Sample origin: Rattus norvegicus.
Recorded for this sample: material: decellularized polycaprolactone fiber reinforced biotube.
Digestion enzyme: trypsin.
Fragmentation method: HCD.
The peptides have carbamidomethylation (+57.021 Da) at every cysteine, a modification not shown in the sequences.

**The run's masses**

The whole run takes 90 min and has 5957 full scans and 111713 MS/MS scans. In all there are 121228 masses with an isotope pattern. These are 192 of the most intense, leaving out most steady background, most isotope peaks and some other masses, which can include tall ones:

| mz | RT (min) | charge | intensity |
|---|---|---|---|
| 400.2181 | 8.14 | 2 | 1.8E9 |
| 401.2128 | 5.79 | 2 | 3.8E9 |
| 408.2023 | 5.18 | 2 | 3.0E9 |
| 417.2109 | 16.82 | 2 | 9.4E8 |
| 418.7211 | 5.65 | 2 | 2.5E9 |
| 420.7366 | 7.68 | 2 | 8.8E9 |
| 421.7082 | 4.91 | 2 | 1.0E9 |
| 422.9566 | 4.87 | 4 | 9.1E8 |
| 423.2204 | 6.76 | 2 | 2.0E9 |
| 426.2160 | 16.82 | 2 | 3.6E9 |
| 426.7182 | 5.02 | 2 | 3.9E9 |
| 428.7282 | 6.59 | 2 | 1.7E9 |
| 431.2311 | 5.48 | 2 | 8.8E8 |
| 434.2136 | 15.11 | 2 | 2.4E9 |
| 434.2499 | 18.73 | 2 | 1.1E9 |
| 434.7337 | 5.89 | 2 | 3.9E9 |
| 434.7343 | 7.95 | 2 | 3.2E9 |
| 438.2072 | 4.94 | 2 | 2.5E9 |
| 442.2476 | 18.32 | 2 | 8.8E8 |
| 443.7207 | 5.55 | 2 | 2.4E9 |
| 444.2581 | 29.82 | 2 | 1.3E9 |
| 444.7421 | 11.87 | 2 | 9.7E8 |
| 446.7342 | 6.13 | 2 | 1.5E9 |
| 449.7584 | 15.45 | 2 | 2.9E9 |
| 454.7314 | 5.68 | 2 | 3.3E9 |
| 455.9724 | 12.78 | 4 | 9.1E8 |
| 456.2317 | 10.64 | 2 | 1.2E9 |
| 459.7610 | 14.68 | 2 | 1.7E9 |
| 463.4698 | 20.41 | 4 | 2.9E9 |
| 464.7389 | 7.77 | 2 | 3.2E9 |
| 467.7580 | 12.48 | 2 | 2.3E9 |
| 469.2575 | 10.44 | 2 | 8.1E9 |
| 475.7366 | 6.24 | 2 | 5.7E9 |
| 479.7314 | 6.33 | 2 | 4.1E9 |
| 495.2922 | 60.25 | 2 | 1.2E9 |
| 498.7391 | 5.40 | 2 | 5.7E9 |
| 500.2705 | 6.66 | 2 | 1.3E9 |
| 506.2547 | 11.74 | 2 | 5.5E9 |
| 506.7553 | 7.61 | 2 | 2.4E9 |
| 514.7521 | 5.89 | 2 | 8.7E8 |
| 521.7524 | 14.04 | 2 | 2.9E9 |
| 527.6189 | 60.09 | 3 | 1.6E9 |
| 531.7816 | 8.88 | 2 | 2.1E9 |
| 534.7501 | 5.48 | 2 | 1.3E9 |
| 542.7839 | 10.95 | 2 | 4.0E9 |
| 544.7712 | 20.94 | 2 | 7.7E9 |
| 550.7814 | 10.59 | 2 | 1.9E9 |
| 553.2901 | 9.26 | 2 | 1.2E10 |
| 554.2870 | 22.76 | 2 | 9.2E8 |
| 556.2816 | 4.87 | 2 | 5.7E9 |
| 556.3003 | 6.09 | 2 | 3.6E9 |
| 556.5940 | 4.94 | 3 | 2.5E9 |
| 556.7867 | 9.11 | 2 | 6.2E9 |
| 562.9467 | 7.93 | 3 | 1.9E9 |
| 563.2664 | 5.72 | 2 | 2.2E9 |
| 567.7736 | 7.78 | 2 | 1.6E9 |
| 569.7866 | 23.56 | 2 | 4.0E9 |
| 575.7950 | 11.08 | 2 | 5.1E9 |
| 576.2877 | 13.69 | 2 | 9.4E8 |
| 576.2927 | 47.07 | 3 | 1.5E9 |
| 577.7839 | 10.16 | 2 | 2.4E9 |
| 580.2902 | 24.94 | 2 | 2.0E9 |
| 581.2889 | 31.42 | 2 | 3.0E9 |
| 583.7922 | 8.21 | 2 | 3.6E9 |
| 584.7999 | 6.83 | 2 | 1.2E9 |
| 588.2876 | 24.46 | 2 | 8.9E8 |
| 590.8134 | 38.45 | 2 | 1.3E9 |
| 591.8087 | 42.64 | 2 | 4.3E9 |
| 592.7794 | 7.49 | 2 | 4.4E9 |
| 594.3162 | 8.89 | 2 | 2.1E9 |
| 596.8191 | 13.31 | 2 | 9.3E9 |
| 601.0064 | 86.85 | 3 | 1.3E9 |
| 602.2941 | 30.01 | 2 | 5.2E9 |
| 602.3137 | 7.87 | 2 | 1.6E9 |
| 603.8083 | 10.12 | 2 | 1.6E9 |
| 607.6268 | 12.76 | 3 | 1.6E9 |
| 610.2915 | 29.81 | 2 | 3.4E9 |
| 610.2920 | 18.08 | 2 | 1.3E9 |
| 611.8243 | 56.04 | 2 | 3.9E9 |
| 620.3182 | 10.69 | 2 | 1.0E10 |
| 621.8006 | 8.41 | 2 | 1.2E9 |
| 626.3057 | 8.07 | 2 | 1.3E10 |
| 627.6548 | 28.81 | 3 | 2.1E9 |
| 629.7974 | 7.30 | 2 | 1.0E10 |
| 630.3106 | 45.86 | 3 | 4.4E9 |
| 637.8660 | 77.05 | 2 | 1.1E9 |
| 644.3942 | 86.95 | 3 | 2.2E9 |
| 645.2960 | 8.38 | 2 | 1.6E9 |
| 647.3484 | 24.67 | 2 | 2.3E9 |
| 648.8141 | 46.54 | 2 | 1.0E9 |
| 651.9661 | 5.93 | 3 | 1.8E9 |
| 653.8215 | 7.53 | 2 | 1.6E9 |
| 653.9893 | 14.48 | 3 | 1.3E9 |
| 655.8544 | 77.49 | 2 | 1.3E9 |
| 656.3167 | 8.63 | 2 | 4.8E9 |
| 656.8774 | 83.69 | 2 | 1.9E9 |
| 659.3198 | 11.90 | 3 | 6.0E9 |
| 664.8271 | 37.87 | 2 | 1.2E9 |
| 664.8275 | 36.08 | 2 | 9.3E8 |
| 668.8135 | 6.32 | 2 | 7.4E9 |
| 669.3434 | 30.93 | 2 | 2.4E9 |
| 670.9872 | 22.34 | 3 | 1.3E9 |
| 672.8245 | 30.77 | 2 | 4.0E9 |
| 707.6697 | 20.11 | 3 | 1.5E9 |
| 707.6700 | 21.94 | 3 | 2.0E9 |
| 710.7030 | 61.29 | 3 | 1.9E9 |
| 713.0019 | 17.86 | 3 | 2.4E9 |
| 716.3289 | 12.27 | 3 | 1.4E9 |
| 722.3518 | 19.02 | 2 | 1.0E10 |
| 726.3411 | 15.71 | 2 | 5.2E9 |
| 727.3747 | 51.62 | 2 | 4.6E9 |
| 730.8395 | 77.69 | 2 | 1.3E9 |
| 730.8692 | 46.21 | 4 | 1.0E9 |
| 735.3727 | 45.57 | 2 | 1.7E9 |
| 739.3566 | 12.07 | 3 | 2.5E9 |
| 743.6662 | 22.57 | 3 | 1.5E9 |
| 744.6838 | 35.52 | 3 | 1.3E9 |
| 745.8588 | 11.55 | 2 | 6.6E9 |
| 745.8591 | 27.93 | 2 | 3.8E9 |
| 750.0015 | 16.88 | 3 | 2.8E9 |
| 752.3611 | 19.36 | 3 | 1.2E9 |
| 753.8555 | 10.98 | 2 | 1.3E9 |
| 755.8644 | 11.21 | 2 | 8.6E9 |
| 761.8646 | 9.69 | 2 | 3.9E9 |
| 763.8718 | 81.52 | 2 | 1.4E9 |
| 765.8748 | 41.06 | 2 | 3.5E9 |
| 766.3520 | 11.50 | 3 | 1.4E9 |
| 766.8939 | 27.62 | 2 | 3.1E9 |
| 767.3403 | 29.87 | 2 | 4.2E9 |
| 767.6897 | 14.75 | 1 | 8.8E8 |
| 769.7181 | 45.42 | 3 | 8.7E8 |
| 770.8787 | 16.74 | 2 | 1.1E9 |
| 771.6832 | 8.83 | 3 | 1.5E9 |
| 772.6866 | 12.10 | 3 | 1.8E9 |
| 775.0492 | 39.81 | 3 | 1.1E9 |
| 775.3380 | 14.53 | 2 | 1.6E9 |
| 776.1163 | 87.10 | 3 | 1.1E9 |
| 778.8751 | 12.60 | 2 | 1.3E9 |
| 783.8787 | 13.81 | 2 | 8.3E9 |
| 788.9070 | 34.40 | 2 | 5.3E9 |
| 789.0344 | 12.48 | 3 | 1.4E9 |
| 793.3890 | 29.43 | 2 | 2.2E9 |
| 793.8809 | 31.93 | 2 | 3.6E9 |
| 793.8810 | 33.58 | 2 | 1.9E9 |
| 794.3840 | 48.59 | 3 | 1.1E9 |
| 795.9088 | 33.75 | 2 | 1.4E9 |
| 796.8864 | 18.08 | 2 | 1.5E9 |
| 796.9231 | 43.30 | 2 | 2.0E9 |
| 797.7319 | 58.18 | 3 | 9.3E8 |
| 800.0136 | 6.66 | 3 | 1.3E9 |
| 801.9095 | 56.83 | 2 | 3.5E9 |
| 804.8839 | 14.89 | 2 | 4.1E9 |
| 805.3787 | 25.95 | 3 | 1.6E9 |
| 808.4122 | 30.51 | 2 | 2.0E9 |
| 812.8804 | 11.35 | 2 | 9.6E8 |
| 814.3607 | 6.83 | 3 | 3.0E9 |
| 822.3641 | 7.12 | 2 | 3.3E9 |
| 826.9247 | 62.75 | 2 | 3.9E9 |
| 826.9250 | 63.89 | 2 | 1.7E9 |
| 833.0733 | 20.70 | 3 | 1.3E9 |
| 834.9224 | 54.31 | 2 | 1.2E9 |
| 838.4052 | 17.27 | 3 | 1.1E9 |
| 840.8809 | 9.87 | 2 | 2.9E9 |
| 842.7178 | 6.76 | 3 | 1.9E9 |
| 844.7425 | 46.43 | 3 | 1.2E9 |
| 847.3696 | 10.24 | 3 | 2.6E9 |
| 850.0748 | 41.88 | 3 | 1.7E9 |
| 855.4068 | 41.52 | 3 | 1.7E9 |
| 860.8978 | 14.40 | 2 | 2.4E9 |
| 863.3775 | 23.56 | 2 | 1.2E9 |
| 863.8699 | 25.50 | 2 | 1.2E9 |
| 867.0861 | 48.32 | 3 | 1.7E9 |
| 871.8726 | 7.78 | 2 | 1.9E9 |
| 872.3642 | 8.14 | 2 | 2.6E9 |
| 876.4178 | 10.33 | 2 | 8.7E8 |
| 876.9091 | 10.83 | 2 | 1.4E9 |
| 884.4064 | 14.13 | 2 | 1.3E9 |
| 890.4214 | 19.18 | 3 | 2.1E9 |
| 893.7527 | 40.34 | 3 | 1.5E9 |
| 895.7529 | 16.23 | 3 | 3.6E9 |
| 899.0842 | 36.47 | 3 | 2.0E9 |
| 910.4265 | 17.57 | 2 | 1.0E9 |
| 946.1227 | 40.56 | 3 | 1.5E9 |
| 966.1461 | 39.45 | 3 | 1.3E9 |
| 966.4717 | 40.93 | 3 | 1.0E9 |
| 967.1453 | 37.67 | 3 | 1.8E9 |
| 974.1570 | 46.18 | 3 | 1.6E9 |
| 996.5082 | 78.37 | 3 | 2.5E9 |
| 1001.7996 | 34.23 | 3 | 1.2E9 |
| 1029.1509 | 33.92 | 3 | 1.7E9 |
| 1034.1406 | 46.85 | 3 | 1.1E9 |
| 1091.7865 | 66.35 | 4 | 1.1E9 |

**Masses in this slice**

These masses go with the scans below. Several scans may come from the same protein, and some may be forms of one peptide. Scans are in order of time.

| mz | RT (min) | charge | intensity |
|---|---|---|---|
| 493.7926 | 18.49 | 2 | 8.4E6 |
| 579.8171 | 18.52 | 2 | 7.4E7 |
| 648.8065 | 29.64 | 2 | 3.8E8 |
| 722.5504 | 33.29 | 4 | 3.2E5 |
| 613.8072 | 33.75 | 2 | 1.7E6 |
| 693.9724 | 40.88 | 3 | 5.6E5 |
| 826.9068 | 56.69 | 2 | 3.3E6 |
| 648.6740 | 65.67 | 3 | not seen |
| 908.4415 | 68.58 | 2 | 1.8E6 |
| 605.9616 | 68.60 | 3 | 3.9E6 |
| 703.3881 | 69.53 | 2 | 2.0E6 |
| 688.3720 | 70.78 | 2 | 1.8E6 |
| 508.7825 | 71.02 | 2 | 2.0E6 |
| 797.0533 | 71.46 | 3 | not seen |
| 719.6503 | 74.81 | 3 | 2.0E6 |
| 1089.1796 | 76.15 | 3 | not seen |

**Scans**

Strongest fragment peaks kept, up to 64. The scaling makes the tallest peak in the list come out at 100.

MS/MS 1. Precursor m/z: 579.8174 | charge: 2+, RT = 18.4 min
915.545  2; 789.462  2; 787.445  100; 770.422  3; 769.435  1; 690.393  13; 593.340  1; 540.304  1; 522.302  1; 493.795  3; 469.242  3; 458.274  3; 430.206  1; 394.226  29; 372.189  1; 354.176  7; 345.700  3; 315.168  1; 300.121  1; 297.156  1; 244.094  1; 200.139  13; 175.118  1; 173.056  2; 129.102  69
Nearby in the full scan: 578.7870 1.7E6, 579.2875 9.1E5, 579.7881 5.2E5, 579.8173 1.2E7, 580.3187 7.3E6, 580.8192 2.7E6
Candidate: GDAKPPAVFTR [very strong]
From: Mast cell protease 1 (Mcpt1, P09650)
Assignments: 787.445 -> y7 | 394.226 -> y7^2+ | 200.139 -> AK internal | 690.393 -> y6 | 354.176 -> b4-18 | 770.422 -> y7-17 | 345.700 -> y6^2+ | 458.274 -> y8^2+ | 469.242 -> b5 | 493.795 -> y9^2+ | 915.545 -> y8 | 173.056 -> b2 | 769.435 -> y7-18 | 593.340 -> y5 | 522.302 -> y4 | 244.094 -> b3 | 372.189 -> b4 | 175.118 -> y1 | 315.168 -> DAK internal

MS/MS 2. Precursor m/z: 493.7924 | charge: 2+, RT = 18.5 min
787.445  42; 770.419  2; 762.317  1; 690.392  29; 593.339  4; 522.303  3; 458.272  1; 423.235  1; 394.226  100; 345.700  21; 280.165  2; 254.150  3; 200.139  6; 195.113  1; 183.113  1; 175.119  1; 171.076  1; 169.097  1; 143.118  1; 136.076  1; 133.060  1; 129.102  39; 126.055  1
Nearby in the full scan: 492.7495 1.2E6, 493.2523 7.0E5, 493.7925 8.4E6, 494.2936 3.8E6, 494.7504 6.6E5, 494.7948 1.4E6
Compared with scan 1, the neutral mass is about 172.05 Da lighter. Recurring here: that scan's y1, y4, y5, y6, y6^2+, y7, y7^2+ and y8^2+. Moved by the same mass: that scan's b4 to 200.139 (b2 here).
Candidate: AKPPAVFTR [very strong]
From: Mast cell protease 1 (Mcpt1, P09650) (or a close relative)
Assignments: 394.226 -> y7^2+ | 787.445 -> y7 | 690.392 -> y6 | 345.700 -> y6^2+ | 200.139 -> b2 | 593.339 -> y5 | 522.303 -> y4 | 770.419 -> y7-17 | 280.165 -> b3-17 | 183.113 -> b2-17 | 175.119 -> y1 | 423.235 -> y3 | 169.097 -> PA internal | 195.113 -> PP internal | 458.272 -> y8^2+

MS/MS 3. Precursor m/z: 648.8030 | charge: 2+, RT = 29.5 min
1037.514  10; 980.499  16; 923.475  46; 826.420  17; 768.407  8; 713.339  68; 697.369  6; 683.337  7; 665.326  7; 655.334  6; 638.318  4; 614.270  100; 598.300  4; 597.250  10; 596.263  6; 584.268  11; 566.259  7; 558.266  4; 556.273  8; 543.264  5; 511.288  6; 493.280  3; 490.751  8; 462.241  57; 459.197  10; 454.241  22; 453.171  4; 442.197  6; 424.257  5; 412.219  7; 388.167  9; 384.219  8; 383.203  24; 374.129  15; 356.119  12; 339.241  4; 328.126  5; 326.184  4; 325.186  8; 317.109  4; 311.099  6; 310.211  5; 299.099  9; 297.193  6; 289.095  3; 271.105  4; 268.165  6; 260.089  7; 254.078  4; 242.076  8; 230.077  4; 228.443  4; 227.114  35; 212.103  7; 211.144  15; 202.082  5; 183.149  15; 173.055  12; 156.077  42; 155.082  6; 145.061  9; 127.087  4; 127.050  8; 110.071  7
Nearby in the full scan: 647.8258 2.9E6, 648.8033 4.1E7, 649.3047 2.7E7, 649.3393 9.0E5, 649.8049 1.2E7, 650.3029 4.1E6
Candidate: GDSGGPLVCAGVAH [very strong]
From: Mast cell protease 1 (Mcpt1, P09650) (or a close relative)
Assignments: 614.270 -> y6 | 713.339 -> y7 | 462.241 -> y9^2+ | 923.475 -> y9 | 156.077 -> y1 | 227.114 -> y2 | 383.203 -> y4 | 454.241 -> y5 | 826.420 -> y8 | 980.499 -> y10 | 211.144 -> PL internal | 183.149 -> PL-28 internal | 374.129 -> b5 | 356.119 -> b5-18 | 173.055 -> b2 | 584.268 -> b7 | 1037.514 -> y11 | 299.099 -> b4-18 | 145.061 -> a2 | 388.167 -> VCAG internal | 242.076 -> b3-18 | 325.186 -> GGPL internal | 556.273 -> a7 | 490.751 -> y10^2+ | 110.071 -> imm(H) | 665.326 -> b8-18 | 566.259 -> b7-18 | 683.337 -> b8 | 212.103 -> GGP internal | 260.089 -> b3 | 268.165 -> GPL internal | 155.082 -> GP internal | 310.211 -> PLV internal | 202.082 -> SGG internal | 326.184 -> y3 | 317.109 -> b4 | 127.087 -> GP-28 internal | 598.300 -> PLVCAG internal | 453.171 -> b6-18 | 289.095 -> CAG internal

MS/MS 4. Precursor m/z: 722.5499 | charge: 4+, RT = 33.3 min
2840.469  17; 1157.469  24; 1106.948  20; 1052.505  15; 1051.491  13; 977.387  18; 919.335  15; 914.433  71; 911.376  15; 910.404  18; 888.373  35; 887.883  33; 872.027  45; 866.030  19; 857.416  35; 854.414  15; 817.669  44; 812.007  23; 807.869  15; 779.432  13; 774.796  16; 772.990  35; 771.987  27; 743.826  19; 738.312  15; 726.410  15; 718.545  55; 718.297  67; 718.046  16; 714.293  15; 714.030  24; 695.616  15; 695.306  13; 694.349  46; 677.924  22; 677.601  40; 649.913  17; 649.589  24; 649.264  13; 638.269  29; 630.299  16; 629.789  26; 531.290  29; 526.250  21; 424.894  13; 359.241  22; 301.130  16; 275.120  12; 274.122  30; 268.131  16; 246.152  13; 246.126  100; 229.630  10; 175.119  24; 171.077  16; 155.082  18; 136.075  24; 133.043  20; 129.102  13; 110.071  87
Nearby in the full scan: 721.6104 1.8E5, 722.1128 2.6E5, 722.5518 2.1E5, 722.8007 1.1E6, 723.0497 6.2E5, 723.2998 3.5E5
Candidate: CLYHTEGDHCQFCQHGYYGDALR [very strong]
From: Laminin subunit beta-1 (Lamb1, A0A8I5ZQ25)
Assignments: 246.126 -> a2 | 110.071 -> imm(H) | 914.433 -> y8 | 718.297 -> p-17^4+ | 718.545 -> p-17^4+ isotope | 694.349 -> y6 | 872.027 -> y21^3+ | 817.669 -> y20^3+ | 677.601 -> b16^3+ | 857.416 -> y7 | 887.883 -> y14^2+ | 274.122 -> b2 | 531.290 -> y5 | 771.987 -> y19^3+ | 175.119 -> y1 | 1157.469 -> y19^2+ | 136.075 -> imm(Y) | 359.241 -> y3 | 526.250 -> y9^2+ | 1106.948 -> y18^2+ | 133.043 -> a1 | 743.826 -> y12^2+ | 301.130 -> YH internal | 718.046 -> p-18^4+ | 774.796 -> b12^2+ | 738.312 -> y18^3+ | 807.869 -> y13^2+ | 1051.491 -> y9

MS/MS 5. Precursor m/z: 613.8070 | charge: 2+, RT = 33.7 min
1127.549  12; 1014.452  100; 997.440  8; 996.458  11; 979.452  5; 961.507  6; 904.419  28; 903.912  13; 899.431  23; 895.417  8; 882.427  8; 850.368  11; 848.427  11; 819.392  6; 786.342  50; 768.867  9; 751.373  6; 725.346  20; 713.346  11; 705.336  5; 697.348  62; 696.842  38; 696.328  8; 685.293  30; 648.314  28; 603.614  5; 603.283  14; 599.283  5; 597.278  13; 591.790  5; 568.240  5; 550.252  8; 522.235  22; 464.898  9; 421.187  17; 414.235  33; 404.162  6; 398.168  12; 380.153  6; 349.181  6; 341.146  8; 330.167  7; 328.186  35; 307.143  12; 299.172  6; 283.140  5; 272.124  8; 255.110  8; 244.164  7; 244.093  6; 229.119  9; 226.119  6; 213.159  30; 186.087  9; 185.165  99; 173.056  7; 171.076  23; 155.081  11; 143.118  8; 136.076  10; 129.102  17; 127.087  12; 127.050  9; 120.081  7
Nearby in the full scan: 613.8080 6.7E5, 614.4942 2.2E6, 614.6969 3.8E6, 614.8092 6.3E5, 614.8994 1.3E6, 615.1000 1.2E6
Candidate: VIDLTYTNCK [very strong]
From: Macrophage-expressed gene 1 protein (Mpeg1, Q9WV57)
Assignments: 1014.452 -> y8 | 185.165 -> a2 | 786.342 -> y6 | 328.186 -> b3 | 213.159 -> b2 | 685.293 -> y5 | 899.431 -> y7 | 522.235 -> y4 | 129.102 -> y1-18 | 421.187 -> y3 | 307.143 -> y2 | 1127.549 -> y9 | 996.458 -> y8-18 | 136.076 -> imm(Y) | 229.119 -> ID internal | 997.440 -> y8-17 | 330.167 -> DLT internal | 404.162 -> y3-17

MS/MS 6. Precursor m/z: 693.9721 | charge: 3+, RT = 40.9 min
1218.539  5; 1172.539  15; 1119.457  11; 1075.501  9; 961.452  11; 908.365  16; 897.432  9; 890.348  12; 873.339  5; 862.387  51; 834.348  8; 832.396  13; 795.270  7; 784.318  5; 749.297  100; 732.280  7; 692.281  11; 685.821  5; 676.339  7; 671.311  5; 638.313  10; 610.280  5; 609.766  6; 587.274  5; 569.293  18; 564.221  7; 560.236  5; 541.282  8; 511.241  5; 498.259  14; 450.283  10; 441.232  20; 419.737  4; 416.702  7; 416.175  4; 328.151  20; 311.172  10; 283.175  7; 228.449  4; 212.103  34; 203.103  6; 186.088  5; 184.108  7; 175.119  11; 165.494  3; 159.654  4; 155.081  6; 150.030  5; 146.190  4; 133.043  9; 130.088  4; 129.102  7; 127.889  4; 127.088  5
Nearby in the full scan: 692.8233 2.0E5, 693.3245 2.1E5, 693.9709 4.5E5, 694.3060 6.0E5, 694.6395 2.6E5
Candidate: TTGQCSCLPNVIGQNCDR [very strong]
From: Laminin subunit beta-1 (Lamb1, A0A8I5ZQ25)
Assignments: 749.297 -> y6 | 862.387 -> y7 | 212.103 -> PN internal | 908.365 -> b8 | 1172.539 -> y10 | 890.348 -> b8-18 | 692.281 -> y5 | 175.119 -> y1 | 1119.457 -> b10 | 961.452 -> y8 | 311.172 -> PNV internal | 133.043 -> imm(C(cam)) | 1075.501 -> y9 | 795.270 -> b7 | 732.280 -> y6-17 | 564.221 -> y4 | 184.108 -> PN-28 internal | 203.103 -> b2 | 1218.539 -> b11 | 186.088 -> GQ internal

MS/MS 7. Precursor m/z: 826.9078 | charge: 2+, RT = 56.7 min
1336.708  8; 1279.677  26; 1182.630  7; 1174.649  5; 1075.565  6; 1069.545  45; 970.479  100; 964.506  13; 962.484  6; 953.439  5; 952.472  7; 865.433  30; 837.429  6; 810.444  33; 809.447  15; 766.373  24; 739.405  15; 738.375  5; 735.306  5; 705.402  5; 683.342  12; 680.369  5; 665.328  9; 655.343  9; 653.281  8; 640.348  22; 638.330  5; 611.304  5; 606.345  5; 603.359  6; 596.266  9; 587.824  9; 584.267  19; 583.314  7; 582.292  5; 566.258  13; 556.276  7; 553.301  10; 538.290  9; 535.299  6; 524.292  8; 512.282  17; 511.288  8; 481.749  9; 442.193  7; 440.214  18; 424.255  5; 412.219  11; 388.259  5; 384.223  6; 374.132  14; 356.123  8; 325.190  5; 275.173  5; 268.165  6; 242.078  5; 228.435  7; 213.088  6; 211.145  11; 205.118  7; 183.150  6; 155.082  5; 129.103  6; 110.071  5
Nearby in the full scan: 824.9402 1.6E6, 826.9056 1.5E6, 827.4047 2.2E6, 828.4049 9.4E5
Relative to scan 3, the neutral mass is about 356.21 Da heavier. Recurring here: that scan's b5, b7 and b8. Shifted by that mass: that scan's y1 to 512.282 (y5 here), y2 to 583.314 (y6 here), y4 to 739.405 (y8 here), y5 to 810.444 (y9 here), y6 to 970.479 (y10 here).
Candidate: GDSGGPLVCAGVAHGIVS [very strong]
From: Mast cell protease 1 (Mcpt1, P09650) (or a close relative)
Assignments: 970.479 -> y10 | 1069.545 -> y11 | 810.444 -> y9 | 1279.677 -> y13 | 640.348 -> y13^2+ | 584.267 -> b7 | 512.282 -> y5 | 739.405 -> y8 | 374.132 -> b5 | 566.258 -> b7-18 | 683.342 -> b8 | 211.145 -> PL internal | 655.343 -> a8 | 665.328 -> b8-18 | 1336.708 -> y14 | 356.123 -> b5-18 | 556.276 -> a7 | 205.118 -> y2 | 952.472 -> y10-18 | 583.314 -> y6 | 1182.630 -> y12 | 268.165 -> GPL internal | 183.150 -> PL-28 internal | 155.082 -> GP internal | 242.078 -> b3-18 | 110.071 -> imm(H)

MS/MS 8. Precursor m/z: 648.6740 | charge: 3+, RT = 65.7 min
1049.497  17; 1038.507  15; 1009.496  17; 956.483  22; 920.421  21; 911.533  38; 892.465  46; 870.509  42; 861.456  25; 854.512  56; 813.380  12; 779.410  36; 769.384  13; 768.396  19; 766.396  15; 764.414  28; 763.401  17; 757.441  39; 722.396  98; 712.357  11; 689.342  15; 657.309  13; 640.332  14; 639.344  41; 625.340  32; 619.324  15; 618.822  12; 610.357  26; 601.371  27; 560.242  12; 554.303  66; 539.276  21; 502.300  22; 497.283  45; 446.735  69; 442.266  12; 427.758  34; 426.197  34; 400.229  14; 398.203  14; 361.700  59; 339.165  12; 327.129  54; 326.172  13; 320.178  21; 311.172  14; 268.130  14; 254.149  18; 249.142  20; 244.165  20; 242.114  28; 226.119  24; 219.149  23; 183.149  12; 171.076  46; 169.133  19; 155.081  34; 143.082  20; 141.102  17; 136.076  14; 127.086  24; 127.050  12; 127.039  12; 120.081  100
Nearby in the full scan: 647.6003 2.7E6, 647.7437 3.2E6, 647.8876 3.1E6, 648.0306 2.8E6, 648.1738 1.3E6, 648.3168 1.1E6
Candidate: IYEAEEANLGPGVVVVER [weak]
From: Laminin subunit beta-1 (Lamb1, A0A8I5ZQ25), if the peptide is right
Assignments: 854.512 -> y8 | 911.533 -> y9 | 427.758 -> y8^2+ | 601.371 -> y5 | 502.300 -> y4 | 136.076 -> imm(Y)

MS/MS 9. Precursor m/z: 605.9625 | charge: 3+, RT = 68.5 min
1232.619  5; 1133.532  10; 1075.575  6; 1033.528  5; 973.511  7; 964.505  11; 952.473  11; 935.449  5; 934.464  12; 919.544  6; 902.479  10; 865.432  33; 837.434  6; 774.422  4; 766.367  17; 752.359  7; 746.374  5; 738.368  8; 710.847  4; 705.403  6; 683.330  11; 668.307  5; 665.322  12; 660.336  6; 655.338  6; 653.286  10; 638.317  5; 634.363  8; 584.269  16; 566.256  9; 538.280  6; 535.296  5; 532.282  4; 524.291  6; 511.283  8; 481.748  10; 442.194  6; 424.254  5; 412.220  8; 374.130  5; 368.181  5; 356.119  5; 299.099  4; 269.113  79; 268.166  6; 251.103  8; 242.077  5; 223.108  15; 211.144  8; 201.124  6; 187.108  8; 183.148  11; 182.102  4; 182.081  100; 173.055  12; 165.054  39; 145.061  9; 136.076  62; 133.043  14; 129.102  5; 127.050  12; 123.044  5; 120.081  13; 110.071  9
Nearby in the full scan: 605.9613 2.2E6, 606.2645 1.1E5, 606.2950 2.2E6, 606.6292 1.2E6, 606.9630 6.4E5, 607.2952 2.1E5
Relative to scan 7, the neutral mass is about 163.06 Da heavier. The peaks in common include that scan's b5, b7 and b8. Moved by the same mass: scan 7's y2 to 368.181 (y3 here), y6 to 746.374 (y7 here), y8 to 902.479 (y9 here), y9 to 973.511 (y10 here), y10 to 1133.532 (y11 here).
Candidate: GDSGGPLVCAGVAHGIVSY [very strong]
From: Mast cell protease 1 (Mcpt1, P09650)
Assignments: 182.081 -> y1 | 269.113 -> y2 | 136.076 -> imm(Y) | 584.269 -> b7 | 133.043 -> imm(C(cam)) | 173.055 -> b2 | 665.322 -> b8-18 | 183.148 -> PL-28 internal | 683.330 -> b8 | 902.479 -> y9 | 1133.532 -> y11 | 566.256 -> b7-18 | 110.071 -> imm(H) | 145.061 -> a2 | 211.144 -> PL internal | 187.108 -> VS internal | 251.103 -> y2-18 | 973.511 -> y10 | 538.280 -> y5 | 268.166 -> GPL internal | 655.338 -> a8 | 746.374 -> y7 | 356.119 -> b5-18 | 368.181 -> y3 | 668.307 -> b15^2+ | 1232.619 -> y12 | 374.130 -> b5 | 242.077 -> b3-18 | 299.099 -> b4-18

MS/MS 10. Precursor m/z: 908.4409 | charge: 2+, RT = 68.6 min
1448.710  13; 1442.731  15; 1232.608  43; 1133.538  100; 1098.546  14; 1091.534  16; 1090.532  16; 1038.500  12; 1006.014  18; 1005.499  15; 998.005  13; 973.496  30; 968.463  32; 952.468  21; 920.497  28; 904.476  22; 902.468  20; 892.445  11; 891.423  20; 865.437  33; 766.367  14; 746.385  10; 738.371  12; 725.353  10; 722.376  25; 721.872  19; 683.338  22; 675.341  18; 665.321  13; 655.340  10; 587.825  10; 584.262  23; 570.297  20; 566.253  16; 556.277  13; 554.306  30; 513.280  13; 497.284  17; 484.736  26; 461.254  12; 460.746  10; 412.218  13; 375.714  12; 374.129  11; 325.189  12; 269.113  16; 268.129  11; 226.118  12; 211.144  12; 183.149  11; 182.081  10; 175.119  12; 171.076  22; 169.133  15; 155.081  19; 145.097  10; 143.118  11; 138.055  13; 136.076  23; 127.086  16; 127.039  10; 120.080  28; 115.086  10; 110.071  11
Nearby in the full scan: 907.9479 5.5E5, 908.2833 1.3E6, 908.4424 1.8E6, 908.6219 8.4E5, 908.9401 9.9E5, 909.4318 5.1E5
The same neutral mass as scan 9, in a different charge state and at about the same time. Shared peaks include that scan's b8, y1, y2, y7, y9, y10, y11 and y12.
Candidate: GDSGGPLVCAGVAHGIVSY [very strong]
From: Mast cell protease 1 (Mcpt1, P09650)
Assignments: 1133.538 -> y11 | 1232.608 -> y12 | 973.496 -> y10 | 722.376 -> y14^2+ isotope | 136.076 -> imm(Y) | 584.262 -> b7 | 683.338 -> b8 | 902.468 -> y9 | 721.872 -> y14^2+ | 675.341 -> y6 | 566.253 -> b7-18 | 269.113 -> y2 | 1442.731 -> y14 | 665.321 -> b8-18 | 1448.710 -> b16 | 110.071 -> imm(H) | 374.129 -> b5 | 655.340 -> a8 | 746.385 -> y7 | 182.081 -> y1

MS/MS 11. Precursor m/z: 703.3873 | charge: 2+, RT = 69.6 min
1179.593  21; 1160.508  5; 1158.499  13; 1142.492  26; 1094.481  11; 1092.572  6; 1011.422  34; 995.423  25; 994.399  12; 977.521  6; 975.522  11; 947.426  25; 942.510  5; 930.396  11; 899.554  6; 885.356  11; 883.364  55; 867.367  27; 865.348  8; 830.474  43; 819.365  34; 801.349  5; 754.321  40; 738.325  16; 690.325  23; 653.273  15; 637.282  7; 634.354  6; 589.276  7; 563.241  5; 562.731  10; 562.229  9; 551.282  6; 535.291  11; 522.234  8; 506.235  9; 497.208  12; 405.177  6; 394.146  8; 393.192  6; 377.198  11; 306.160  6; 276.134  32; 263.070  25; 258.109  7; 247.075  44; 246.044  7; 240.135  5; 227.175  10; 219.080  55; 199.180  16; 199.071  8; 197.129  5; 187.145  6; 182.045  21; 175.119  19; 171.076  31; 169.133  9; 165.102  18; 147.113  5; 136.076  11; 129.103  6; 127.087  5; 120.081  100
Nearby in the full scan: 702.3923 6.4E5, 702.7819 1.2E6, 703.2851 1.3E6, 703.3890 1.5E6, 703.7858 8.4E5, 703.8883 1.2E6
Candidate: LLSDFPVVSTATR [very strong]
From: Sushi, von Willebrand factor type A, EGF and pentraxin domain-containing protein 1 (Svep1, P0C6B8)
Assignments: 120.081 -> imm(F) | 830.474 -> y8 | 1179.593 -> y11 | 175.119 -> y1 | 199.180 -> a2 | 535.291 -> y5 | 227.175 -> b2 | 634.354 -> y6 | 1092.572 -> y10

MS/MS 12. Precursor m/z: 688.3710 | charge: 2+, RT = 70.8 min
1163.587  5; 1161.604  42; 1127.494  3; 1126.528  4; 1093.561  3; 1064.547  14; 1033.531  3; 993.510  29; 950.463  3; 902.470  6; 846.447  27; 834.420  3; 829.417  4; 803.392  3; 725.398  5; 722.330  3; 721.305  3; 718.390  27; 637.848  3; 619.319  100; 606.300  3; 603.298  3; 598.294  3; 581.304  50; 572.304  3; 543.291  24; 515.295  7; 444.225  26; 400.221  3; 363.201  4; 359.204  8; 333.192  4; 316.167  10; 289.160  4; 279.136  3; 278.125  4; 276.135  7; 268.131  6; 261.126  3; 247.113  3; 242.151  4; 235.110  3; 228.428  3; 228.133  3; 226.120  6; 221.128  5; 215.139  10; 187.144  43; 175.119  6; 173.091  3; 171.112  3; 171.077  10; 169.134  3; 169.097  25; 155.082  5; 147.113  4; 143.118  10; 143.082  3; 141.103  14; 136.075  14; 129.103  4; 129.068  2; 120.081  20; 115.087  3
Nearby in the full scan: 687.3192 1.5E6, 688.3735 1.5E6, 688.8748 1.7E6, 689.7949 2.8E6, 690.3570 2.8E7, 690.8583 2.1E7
Candidate: TLPAFQVPYPSR [very strong]
From: Endoplasmic reticulum protein SC65 (P3h4, Q64375)
Assignments: 619.319 -> y5 | 581.304 -> y10^2+ | 187.144 -> a2 | 1161.604 -> y10 | 993.510 -> y8 | 718.390 -> y6 | 846.447 -> y7 | 444.225 -> PAFQ internal | 169.097 -> PA internal | 543.291 -> PAFQV internal | 120.081 -> imm(F) | 141.103 -> PA-28 internal | 136.075 -> imm(Y) | 1064.547 -> y9 | 316.167 -> PAF internal | 215.139 -> b2 | 359.204 -> y3 | 276.135 -> FQ internal | 175.119 -> y1 | 829.417 -> y7-17 | 228.133 -> QV internal | 637.848 -> y11^2+ | 572.304 -> y10-18^2+

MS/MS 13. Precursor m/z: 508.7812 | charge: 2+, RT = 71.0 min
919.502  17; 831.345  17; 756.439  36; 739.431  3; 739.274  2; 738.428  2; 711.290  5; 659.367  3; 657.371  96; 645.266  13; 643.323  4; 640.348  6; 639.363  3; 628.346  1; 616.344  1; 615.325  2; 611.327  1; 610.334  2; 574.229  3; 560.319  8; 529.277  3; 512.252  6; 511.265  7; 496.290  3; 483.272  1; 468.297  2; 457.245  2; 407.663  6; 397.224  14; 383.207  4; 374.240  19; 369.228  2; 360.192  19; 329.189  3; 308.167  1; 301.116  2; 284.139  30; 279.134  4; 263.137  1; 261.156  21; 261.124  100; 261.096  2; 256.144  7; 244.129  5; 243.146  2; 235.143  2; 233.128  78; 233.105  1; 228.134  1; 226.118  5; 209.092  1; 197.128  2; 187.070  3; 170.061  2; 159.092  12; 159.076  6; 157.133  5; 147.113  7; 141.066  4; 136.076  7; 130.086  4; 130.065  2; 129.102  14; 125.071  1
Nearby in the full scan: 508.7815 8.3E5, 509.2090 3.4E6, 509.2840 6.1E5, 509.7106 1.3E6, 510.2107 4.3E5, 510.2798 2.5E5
Candidate: PYVPWINK [very strong]
From: Mast cell protease 1 (Mcpt1, P09650)
Assignments: 261.124 -> b2 | 657.371 -> y5 | 233.128 -> a2 | 756.439 -> y6 | 284.139 -> PW internal | 261.156 -> y2 | 374.240 -> y3 | 360.192 -> b3 | 919.502 -> y7 | 129.102 -> y1-18 | 397.224 -> PWI internal | 159.092 -> imm(W) | 560.319 -> y4 | 147.113 -> y1 | 256.144 -> PW-28 internal | 136.076 -> imm(Y) | 511.265 -> PWIN internal | 640.348 -> y5-17 | 244.129 -> y2-17 | 643.323 -> b5 | 130.086 -> y1-17 | 383.207 -> VPW internal | 329.189 -> y5^2+ | 496.290 -> VPWI internal | 615.325 -> a5 | 457.245 -> b4 | 243.146 -> y2-18 | 197.128 -> VP internal | 235.143 -> YV-28 internal | 228.134 -> IN internal | 263.137 -> YV internal

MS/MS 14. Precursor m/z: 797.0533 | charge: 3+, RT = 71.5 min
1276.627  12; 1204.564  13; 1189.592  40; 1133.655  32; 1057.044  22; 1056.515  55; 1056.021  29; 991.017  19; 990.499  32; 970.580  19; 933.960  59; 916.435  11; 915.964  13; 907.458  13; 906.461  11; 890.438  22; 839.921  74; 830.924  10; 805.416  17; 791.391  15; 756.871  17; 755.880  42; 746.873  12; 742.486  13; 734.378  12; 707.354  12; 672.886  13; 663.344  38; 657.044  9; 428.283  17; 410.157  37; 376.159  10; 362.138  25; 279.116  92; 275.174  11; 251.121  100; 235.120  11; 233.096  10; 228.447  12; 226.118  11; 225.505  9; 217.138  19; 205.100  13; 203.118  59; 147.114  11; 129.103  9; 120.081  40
Candidate: FMMISTPAPHSPWTAAPQYQK [very strong]
From: N-acetylglucosamine-6-sulfatase (Gns, Q32KJ5)
Assignments: 251.121 -> a2 | 279.116 -> b2 | 839.921 -> y15^2+ | 933.960 -> y17^2+ | 1056.515 -> y19^2+ isotope | 755.880 -> y13^2+ | 120.081 -> imm(F) | 1189.592 -> y10 | 663.344 -> y5 | 410.157 -> b3 | 990.499 -> y18^2+ | 1056.021 -> y19^2+ | 890.438 -> y16^2+ | 805.416 -> y7 | 791.391 -> y14^2+ | 734.378 -> y6 | 707.354 -> y12^2+ | 746.873 -> y13-18^2+ | 1276.627 -> y11 | 275.174 -> y2 | 906.461 -> y8 | 235.120 -> PH internal | 147.114 -> y1 | 226.118 -> PQ internal | 830.924 -> y15-18^2+ | 129.103 -> y1-18

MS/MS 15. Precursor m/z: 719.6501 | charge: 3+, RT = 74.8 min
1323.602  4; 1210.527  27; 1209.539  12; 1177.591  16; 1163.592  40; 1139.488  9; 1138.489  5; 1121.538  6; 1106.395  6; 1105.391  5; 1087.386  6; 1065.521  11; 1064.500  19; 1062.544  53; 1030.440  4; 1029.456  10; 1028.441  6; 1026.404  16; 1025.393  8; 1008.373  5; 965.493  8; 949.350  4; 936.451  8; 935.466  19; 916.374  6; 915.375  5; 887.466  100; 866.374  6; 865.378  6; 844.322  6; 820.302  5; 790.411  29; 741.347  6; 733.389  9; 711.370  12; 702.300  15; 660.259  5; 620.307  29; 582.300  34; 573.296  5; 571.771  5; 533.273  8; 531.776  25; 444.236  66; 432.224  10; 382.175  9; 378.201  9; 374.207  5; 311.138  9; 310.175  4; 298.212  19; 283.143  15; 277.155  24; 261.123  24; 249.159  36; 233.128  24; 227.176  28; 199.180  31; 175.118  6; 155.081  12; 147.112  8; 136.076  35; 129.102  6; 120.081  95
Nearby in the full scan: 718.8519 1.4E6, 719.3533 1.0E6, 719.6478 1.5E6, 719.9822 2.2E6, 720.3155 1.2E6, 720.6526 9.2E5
Candidate: YFAYDCESSFPGISTGPMK [very strong]
From: Laminin subunit beta-1 (Lamb1, A0A8I5ZQ25)
Assignments: 887.466 -> y9 | 120.081 -> imm(F) | 444.236 -> y9^2+ | 136.076 -> imm(Y) | 620.307 -> y6 | 790.411 -> y8 | 261.123 -> y2-17 | 283.143 -> a2 | 155.081 -> PG internal | 432.224 -> y4 | 733.389 -> y7 | 382.175 -> b3 | 311.138 -> b2 | 533.273 -> y5 | 147.112 -> y1 | 1106.395 -> b9-18 isotope | 129.102 -> y1-18 | 660.259 -> b5 | 915.375 -> y17-17^2+ | 1105.391 -> b9-18 | 820.302 -> b6 | 949.350 -> b7
Looks chimeric with: YITPDQLADLYK [z=2] - 277.155 -> b2 | 310.175 -> y2 | 378.201 -> b3 | 965.493 -> y8 | 1062.544 -> y9 | 1163.592 -> y10

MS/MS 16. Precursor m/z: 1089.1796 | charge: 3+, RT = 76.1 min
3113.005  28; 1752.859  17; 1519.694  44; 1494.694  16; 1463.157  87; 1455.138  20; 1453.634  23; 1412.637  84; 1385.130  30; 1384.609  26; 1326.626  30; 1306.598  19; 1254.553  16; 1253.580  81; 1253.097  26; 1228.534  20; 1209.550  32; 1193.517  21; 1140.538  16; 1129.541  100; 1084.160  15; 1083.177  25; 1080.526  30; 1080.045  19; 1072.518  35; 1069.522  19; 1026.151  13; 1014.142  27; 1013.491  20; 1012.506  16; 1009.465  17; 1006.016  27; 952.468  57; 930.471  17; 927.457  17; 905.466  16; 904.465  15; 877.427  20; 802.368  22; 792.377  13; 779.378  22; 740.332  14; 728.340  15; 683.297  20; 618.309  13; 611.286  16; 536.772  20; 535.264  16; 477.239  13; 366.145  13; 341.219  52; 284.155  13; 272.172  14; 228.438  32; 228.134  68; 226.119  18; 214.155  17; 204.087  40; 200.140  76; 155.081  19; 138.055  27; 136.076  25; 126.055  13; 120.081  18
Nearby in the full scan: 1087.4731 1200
Candidate: NLLTGDFSCPSGYTPVHLLSQTHEEGYSR [strong]
From: Macrophage-expressed gene 1 protein (Mpeg1, Q9WV57)
Assignments: 1129.541 -> y20^2+ | 1463.157 -> y26^2+ | 1412.637 -> b13 | 200.140 -> a2 | 228.134 -> b2 | 341.219 -> b3 | 1519.694 -> y27^2+ | 1072.518 -> y19-17^2+ | 1209.550 -> y21^2+ | 1080.526 -> b20^2+ | 1326.626 -> y23^2+ | 1253.097 -> y22^2+ | 1083.177 -> p-18^3+ | 136.076 -> imm(Y) | 1193.517 -> y10 | 1306.598 -> y11 | 120.081 -> imm(F) | 1752.859 -> y15 | 927.457 -> y16^2+ | 611.286 -> y5 | 740.332 -> y6

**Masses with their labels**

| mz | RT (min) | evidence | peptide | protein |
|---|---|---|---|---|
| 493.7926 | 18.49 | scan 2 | AKPPAVFTR | Mcpt1 (or a close relative) |
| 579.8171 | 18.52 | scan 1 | GDAKPPAVFTR | Mcpt1 |
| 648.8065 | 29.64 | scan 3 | GDSGGPLVCAGVAH | Mcpt1 (or a close relative) |
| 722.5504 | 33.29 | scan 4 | CLYHTEGDHCQFCQHGYYGDALR | Lamb1 |
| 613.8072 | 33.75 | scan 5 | VIDLTYTNCK | Mpeg1 |
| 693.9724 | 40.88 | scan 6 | TTGQCSCLPNVIGQNCDR | Lamb1 |
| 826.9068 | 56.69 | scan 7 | GDSGGPLVCAGVAHGIVS | Mcpt1 (or a close relative) |
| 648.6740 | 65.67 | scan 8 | IYEAEEANLGPGVVVVER (uncertain) | Lamb1, if the peptide is right |
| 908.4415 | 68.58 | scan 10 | GDSGGPLVCAGVAHGIVSY | Mcpt1 |
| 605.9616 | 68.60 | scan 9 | GDSGGPLVCAGVAHGIVSY | Mcpt1 |
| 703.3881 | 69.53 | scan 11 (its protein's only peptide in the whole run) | LLSDFPVVSTATR | Svep1 (rests on one peptide) |
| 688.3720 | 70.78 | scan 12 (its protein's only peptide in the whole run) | TLPAFQVPYPSR | P3h4 (rests on one peptide) |
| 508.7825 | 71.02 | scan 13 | PYVPWINK | Mcpt1 |
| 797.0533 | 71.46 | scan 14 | FMMISTPAPHSPWTAAPQYQK | Gns |
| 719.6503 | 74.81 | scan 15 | YFAYDCESSFPGISTGPMK | Lamb1 |
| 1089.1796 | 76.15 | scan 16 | NLLTGDFSCPSGYTPVHLLSQTHEEGYSR | Mpeg1 |

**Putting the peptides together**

- Scans 1, 2, 3, 7, 9, 10 and 13: 6 peptides of Mast cell protease 1 (Mcpt1, P09650). These scans cover residues 200-218, 221-231 and 234-241 of its 260 residues. 3 of the peptides could also come from a close relative.
- Scans 4, 6 and 15: 3 peptides of Laminin subunit beta-1 (Lamb1, A0A8I5ZQ25). These scans cover residues 213-231, 1048-1070 and 1098-1115 of its 1834 residues. Scan 8 may belong here too.
- Scans 5 and 16: 2 peptides of Macrophage-expressed gene 1 protein (Mpeg1, Q9WV57). These scans cover residues 62-71 and 401-429 of its 714 residues.